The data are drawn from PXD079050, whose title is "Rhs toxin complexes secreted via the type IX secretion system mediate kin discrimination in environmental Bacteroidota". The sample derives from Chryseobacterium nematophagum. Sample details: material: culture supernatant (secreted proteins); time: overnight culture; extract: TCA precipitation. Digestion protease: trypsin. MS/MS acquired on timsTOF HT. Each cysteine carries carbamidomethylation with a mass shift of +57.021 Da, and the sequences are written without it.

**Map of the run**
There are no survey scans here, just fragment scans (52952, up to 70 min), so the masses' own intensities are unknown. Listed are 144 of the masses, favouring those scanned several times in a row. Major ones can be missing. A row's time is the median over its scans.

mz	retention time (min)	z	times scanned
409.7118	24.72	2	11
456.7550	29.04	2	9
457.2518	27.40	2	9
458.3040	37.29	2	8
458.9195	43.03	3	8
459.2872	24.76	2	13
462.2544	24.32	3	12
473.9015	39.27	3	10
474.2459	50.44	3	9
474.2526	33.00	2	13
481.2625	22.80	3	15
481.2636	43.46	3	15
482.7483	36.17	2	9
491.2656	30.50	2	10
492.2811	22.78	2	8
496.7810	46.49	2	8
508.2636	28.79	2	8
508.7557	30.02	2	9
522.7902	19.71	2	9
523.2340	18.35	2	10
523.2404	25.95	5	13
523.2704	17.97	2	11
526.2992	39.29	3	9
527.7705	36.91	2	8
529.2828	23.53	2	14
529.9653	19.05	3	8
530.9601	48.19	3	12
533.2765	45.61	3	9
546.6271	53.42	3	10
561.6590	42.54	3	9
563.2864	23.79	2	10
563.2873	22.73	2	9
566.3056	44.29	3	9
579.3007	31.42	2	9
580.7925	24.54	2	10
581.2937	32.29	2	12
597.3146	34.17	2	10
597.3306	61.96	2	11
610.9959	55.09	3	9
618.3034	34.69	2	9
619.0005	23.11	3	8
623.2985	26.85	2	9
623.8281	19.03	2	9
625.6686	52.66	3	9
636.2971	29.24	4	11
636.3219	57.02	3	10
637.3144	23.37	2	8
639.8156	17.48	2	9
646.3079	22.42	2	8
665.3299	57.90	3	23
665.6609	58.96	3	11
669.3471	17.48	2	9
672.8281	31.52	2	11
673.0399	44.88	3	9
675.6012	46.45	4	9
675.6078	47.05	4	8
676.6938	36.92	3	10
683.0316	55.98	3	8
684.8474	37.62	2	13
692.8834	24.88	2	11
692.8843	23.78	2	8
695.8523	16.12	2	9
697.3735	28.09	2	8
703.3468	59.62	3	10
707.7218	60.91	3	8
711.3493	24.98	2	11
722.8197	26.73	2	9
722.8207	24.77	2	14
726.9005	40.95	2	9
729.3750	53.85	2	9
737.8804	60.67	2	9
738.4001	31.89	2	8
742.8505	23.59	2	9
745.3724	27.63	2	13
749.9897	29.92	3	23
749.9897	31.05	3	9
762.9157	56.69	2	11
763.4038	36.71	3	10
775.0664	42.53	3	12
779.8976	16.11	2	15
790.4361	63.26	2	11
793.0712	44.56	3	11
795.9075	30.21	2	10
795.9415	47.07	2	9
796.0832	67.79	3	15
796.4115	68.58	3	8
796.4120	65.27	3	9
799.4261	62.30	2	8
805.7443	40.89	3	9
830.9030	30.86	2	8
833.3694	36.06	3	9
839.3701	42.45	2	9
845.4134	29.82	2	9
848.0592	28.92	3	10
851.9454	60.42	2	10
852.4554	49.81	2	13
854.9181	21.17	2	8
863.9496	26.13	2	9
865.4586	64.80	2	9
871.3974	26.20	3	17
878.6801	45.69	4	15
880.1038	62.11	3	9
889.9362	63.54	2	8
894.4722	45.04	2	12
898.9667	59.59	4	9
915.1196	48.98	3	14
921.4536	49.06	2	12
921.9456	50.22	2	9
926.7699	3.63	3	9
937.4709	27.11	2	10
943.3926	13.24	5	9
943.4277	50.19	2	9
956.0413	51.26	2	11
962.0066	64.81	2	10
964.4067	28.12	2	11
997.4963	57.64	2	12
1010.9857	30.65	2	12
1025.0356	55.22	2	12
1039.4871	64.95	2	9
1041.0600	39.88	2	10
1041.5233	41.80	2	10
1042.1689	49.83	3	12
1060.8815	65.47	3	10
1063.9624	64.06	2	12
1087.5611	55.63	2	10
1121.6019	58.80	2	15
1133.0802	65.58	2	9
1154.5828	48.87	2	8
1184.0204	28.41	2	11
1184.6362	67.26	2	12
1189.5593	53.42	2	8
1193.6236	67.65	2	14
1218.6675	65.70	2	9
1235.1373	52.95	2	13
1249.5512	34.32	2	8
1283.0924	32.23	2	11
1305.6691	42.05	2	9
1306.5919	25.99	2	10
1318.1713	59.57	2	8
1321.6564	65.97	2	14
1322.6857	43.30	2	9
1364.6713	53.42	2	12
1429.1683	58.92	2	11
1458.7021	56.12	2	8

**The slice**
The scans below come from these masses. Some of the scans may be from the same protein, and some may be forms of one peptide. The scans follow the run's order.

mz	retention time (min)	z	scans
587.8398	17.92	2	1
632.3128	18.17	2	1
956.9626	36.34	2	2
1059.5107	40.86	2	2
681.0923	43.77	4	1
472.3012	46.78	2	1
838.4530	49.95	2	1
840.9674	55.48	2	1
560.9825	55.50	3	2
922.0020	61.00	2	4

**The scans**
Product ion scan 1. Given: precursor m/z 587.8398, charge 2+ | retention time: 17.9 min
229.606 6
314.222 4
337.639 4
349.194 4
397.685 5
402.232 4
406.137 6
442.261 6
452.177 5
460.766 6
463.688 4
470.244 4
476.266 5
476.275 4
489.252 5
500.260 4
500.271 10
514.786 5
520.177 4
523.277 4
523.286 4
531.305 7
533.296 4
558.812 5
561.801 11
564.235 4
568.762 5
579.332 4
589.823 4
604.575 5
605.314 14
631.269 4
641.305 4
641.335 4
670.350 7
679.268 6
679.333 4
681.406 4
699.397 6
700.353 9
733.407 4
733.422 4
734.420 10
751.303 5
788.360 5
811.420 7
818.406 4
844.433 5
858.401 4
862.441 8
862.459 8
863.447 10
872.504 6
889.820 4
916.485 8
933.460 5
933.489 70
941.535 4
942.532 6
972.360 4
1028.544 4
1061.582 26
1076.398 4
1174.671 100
Matched peaks:
- y4+, 476.28
- y5+ +E, 605.31
- y6+ +K, 733.41
- y7+ +E, 862.46
- y8+ +A, 933.49
- y9+ +K, 1061.58
- y9++, 531.31
- b4+, 442.26
- b6+ +KE, 699.40
- b8+ +LE, 941.54
- b9+ +S, 1028.54
- b9++, 514.79
- y7-H2O+, 844.43
- b6-H2O+, 681.41
- prec-NH3++, 579.33
- prec+, 1174.67
- int(EKEL), 500.27
Ranked matches:
- LKAEKELESK [0.99]

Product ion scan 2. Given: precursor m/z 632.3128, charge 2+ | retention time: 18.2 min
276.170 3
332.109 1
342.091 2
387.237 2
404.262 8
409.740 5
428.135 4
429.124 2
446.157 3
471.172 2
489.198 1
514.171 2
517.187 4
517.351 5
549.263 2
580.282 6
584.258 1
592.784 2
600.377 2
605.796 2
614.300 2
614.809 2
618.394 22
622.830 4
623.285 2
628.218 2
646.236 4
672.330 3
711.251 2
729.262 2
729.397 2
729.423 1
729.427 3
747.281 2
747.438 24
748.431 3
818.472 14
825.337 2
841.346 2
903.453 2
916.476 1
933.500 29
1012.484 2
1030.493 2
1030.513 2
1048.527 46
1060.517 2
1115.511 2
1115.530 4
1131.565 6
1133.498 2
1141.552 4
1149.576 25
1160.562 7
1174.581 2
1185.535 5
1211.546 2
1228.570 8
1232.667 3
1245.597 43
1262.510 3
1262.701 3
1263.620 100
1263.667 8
Matched peaks:
- y2+ +TR, 276.17
- y3+ +K, 404.26
- y4+ +I, 517.35
- y5+ +T, 618.39
- y6+ +E, 747.44
- y7+ +A, 818.47
- y7++, 409.74
- y8+ +D, 933.50
- y9+ +D, 1048.53
- y10+ +T, 1149.58
- b4+, 446.16
- b5+ +A, 517.19
- b6+ +E, 646.24
- b7+ +T, 747.28
- y3-NH3+, 387.24
- y5-H2O+, 600.38
- y6-H2O+, 729.43
- y8-NH3+, 916.48
- y9-H2O+, 1030.51
- y10-H2O+, 1131.57
- b4-NH3+, 429.12
- b6-H2O+, 628.22
- b7-H2O+, 729.26
- a5+, 489.20
- prec+, 1263.62
- int(TDD), 332.11
Ranked matches:
- NTDDAETIKTR [0.99]

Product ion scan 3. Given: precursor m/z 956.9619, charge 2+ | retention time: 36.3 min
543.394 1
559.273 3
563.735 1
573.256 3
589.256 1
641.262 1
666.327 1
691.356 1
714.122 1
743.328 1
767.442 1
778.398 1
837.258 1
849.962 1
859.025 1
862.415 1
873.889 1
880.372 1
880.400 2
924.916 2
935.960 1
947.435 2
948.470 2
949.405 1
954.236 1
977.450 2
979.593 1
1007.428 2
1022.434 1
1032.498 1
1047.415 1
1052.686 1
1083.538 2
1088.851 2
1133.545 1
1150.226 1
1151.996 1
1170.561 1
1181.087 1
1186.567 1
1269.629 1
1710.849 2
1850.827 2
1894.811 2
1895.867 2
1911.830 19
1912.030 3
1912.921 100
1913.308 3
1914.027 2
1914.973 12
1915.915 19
Matched peaks:
- y6+, 778.40
- y9+ +FGT, 1083.54
- y14+, 1710.85
- b5+, 573.26
- b8+ +KEF, 977.45
- y7-NH3+, 862.42
- b10-H2O++, 559.27
- prec+, 1912.92
Ranked matches:
- SDEQIKEFGTPELYEK [0.90]

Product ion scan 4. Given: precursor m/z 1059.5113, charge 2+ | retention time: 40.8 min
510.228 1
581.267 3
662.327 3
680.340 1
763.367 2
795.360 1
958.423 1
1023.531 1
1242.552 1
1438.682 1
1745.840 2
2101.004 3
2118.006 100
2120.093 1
Matched peaks:
- y5+, 662.33
- y6+ +T, 763.37
- y8+ +FL, 1023.53
- y11+ +DYH, 1438.68
- y14+ +HAV, 1745.84
- b5+, 510.23
- b6+ +A, 581.27
- b7+ +V, 680.34
- b8+ +D, 795.36
- b9+ +Y, 958.42
- b11+ +HF, 1242.55
- prec+, 2118.01
Ranked matches:
- GSEVHAVDYHFLTPNEFR [0.90]

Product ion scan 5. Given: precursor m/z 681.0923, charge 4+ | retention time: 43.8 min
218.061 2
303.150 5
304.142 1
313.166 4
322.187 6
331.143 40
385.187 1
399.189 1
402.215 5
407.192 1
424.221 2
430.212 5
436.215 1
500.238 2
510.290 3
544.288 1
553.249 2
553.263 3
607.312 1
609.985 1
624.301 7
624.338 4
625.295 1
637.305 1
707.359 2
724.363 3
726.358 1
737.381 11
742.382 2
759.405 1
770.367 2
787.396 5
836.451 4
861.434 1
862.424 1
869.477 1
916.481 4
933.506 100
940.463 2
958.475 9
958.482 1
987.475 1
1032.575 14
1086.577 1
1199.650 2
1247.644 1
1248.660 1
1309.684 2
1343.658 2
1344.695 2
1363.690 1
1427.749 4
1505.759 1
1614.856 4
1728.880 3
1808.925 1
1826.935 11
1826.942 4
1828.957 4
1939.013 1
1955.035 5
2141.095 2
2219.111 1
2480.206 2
Matched peaks: -
Ranked matches: not identified

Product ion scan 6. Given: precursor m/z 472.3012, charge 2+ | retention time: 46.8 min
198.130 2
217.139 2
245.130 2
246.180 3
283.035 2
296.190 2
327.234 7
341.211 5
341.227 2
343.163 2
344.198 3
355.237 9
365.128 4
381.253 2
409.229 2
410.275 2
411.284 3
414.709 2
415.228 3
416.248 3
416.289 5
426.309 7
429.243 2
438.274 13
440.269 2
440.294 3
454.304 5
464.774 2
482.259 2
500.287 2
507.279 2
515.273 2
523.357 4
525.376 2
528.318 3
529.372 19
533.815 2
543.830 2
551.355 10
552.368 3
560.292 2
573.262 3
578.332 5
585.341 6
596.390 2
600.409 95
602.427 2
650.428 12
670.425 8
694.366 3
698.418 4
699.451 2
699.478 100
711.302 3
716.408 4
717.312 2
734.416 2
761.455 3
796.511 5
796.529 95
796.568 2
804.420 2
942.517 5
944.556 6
Matched peaks:
- y2+ +VK, 246.18
- y4+ +GI, 416.29
- y5+ +L, 529.37
- y6+ +A, 600.41
- y7+ +V, 699.48
- y8+ +P, 796.53
- b2+ +FP, 245.13
- b3+ +V, 344.20
- b4+ +A, 415.23
- b5+ +L, 528.32
- b6+ +G, 585.34
- b7+ +I, 698.42
- int(ALGI), 355.24
- int(PVAL), 381.25
- int(PVALG), 438.27
- int(PVALGI), 551.36
Ranked matches:
- FPVALGIVK [0.99]

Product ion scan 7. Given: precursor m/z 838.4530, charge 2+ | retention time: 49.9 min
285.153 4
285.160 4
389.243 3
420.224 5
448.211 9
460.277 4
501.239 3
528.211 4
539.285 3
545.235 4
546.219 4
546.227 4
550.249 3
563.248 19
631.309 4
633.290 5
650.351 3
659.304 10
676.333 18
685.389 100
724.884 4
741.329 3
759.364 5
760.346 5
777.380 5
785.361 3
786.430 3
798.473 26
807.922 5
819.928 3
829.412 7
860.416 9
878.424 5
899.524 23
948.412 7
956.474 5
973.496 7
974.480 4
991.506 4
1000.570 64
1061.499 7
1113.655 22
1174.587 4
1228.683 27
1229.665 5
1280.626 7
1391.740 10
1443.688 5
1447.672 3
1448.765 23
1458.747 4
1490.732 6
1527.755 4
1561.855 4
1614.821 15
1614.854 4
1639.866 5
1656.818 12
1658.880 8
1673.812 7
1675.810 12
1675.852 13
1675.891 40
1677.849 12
Matched peaks:
- y3+ +LEK, 389.24
- y4+ +A, 460.28
- y6+ +PQ, 685.39
- y7+ +L, 798.47
- y8+ +T, 899.52
- y9+ +T, 1000.57
- y10+ +I, 1113.66
- y11+ +D, 1228.68
- y12+ +Y, 1391.74
- y13+ +G, 1448.77
- y13++, 724.88
- y14+ +I, 1561.86
- b3+ +NIG, 285.15
- b5+ +YD, 563.25
- b6+ +I, 676.33
- b7+ +T, 777.38
- b8+ +T, 878.42
- b9+ +L, 991.51
- b5-H2O+, 545.24
- b5-NH3+, 546.22
- b6-NH3+, 659.30
- b7-H2O+, 759.36
- b7-NH3+, 760.35
- b8-H2O+, 860.42
- b9-H2O+, 973.50
- b9-NH3+, 974.48
- prec+, 1675.89
- int(PQALE), 539.29
Ranked matches:
- NIGYDITTLPQALEK [0.99]

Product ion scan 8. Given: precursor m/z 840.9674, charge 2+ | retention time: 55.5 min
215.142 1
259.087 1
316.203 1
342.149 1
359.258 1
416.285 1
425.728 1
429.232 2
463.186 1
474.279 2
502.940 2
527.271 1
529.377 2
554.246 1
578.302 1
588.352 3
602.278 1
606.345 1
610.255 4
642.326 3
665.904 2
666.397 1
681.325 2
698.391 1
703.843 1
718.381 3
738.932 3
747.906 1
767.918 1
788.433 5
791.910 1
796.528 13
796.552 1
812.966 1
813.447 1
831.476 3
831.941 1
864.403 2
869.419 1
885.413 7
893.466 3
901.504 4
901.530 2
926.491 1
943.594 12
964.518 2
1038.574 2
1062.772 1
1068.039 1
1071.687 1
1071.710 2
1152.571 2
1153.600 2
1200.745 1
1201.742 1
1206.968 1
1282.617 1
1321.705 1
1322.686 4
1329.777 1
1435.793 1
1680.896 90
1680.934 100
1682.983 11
Against scan 6, the neutral mass is about 737.33 Da heavier. The peaks in common include that scan's y4+, y5+ and y8+. Shifted by that mass: that scan's b4+ to 1152.57 (b10+ here), b6+ to 1322.69 (b12+ here).
Matched peaks:
- y3+ +IVK, 359.26
- y4+ +G, 416.29
- y5+ +L, 529.38
- y8+ +PVA, 796.53
- y9+ +F, 943.59
- y10+ +K, 1071.69
- y11+ +E, 1200.75
- y12+ +E, 1329.78
- y13++ +F, 738.93
- b5+, 610.26
- b7+ +KF, 885.41
- b10+ +PVA, 1152.57
- b12+ +LG, 1322.69
- b13++ +I, 718.38
- b14++ +V, 767.92
- prec+, 1680.93
- y11+ iso1, 1201.74
Ranked matches:
- GFFEEKFPVALGIVK [0.90]

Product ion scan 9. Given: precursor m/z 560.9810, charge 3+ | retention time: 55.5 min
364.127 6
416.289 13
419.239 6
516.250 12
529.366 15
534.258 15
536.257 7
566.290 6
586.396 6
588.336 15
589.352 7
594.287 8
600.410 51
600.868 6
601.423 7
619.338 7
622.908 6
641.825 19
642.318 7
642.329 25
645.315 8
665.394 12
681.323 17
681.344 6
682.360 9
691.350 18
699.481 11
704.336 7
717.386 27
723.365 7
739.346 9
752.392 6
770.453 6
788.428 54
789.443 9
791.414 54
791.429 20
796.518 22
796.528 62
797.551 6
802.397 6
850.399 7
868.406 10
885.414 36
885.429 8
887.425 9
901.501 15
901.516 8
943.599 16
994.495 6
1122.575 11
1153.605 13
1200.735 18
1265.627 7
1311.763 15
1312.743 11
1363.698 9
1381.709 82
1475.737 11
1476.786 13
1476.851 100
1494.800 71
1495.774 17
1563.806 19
The same neutral mass as scan 8, at another charge and at about the same time. Recurring here: scan 8's b7+, y4+, y5+, y8+, y9+ and y11+.
Matched peaks:
- y4+, 416.29
- y5+ +L, 529.37
- y6+ +A, 600.41
- y7+ +V, 699.48
- y8+ +P, 796.53
- y9+ +F, 943.60
- y11+ +EK, 1200.74
- y11++, 600.87
- y12++ +E, 665.39
- y13+ +F, 1476.85
- b7+, 885.41
- y12-H2O+, 1311.76
- y12-NH3+, 1312.74
- int(FEEK), 534.26
Ranked matches:
- GFFEEKFPVALGIVK [0.99]

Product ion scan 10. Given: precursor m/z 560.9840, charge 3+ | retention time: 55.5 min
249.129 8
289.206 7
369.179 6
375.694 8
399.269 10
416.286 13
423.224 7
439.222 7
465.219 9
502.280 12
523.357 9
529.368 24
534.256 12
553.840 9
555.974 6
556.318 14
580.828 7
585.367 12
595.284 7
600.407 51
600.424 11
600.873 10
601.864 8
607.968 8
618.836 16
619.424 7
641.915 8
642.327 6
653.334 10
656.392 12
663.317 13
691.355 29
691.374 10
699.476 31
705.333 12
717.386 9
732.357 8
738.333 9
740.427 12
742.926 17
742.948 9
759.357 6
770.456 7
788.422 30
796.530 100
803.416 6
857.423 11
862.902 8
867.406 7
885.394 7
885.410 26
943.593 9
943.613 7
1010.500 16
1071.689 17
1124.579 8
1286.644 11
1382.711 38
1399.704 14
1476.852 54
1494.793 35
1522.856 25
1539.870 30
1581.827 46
The same precursor as scan 9 and at about the same time. Recurring here: scan 9's y4+, y5+, y6+, y7+, y8+, y9+, y11++ and y13+.
Matched peaks:
- y4+, 416.29
- y5+ +L, 529.37
- y6+ +A, 600.41
- y7+ +V, 699.48
- y8+ +P, 796.53
- y9+ +F, 943.59
- y10+ +K, 1071.69
- y11++ +E, 600.87
- y13+ +FE, 1476.85
- b6+, 738.33
- b7+ +F, 885.41
- y12-H2O++, 656.39
- b7-H2O+, 867.41
- b12-NH3++, 653.33
- a7+, 857.42
- int(FEEK), 534.26
Ranked matches:
- GFFEEKFPVALGIVK [0.99]

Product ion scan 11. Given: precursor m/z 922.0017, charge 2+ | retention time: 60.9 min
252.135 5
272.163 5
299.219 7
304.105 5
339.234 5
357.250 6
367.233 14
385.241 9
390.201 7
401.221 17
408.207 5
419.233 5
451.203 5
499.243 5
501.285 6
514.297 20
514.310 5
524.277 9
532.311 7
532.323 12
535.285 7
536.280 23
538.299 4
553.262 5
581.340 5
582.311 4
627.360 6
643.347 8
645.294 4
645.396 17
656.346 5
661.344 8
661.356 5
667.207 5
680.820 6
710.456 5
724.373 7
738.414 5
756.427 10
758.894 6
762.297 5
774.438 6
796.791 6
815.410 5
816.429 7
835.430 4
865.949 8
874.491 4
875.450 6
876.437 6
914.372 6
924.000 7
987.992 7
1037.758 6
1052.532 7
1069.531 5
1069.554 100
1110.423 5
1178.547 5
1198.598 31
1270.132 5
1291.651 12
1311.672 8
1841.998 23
Matched peaks:
- y7+, 875.45
- y9+ +PP, 1069.55
- y9++, 535.29
- y10+ +E, 1198.60
- y11+ +I, 1311.67
- y11++, 656.35
- b3+ +ALS, 272.16
- b4+ +I, 385.24
- b5+ +F, 532.31
- b6+ +I, 645.40
- b7+ +E, 774.44
- y9-NH3+, 1052.53
- b4-H2O+, 367.23
- b5-H2O+, 514.30
- b7-H2O+, 756.43
- a4+, 357.25
- int(FIE), 390.20
Ranked matches:
- ALSIFIEPPSIEELER [0.90]

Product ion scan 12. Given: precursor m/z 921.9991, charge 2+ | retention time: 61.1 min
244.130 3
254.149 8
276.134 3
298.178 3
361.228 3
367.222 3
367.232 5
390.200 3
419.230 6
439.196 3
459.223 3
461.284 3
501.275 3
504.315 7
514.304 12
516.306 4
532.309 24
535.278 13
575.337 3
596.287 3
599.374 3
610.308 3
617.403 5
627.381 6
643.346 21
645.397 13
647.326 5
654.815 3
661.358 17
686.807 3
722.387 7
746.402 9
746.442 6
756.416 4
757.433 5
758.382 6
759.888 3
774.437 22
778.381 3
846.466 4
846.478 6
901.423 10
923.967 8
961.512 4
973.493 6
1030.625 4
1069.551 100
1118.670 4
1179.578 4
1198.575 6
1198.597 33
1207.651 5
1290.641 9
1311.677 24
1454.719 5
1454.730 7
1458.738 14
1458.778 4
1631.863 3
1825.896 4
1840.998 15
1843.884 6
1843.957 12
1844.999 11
The same precursor as scan 11 and at about the same time. The peaks in common include scan 11's b5+, b6+, b7+, y9+, y9++, y10+ and y11+.
Matched peaks:
- y9+, 1069.55
- y9++, 535.28
- y10+ +E, 1198.60
- y11+ +I, 1311.68
- y12+ +F, 1458.74
- b5+, 532.31
- b6+ +I, 645.40
- b7+ +E, 774.44
- b3-H2O+, 254.15
- b4-H2O+, 367.23
- b5-H2O+, 514.30
- b6-H2O+, 627.38
- a5+, 504.32
- a6+, 617.40
- a7+, 746.44
- int(FIE), 390.20
Ranked matches:
- ALSIFIEPPSIEELER [0.90]

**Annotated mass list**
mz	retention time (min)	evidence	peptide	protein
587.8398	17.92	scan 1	LKAEKELESK	Carboxypeptidase Q (A0A3M7L6Q3)
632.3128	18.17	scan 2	NTDDAETIKTR	gmk
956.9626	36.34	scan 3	SDEQIKEFGTPELYEK	Carboxypeptidase Q (A0A3M7L6Q3)
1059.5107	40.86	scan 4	GSEVHAVDYHFLTPNEFR	gmk
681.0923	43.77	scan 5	no label	-
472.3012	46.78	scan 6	FPVALGIVK	SRPBCC domain-containing protein (A0A3M7LAK1)
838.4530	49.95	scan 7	NIGYDITTLPQALEK	Carboxypeptidase Q (A0A3M7L6Q3)
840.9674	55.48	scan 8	GFFEEKFPVALGIVK	SRPBCC domain-containing protein (A0A3M7LAK1)
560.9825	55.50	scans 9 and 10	GFFEEKFPVALGIVK	SRPBCC domain-containing protein (A0A3M7LAK1)
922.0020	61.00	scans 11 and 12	ALSIFIEPPSIEELER	gmk

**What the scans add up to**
- Scans 1, 3 and 7: 3 peptides of Carboxypeptidase Q (D1632_12425, A0A3M7L6Q3). These scans cover residues 169-194 and 202-216 of its 523 residues.
- Scans 2, 4, 11 and 12: 3 peptides of Guanylate kinase (gmk, A0A3M7L7J0). These scans cover residues 42-59, 116-131 and 137-147 of its 187 residues.
- Scans 6, 8, 9 and 10: 2 peptides of SRPBCC domain-containing protein (D1632_12790, A0A3M7LAK1). These scans cover residues 121-135 of its 142 residues.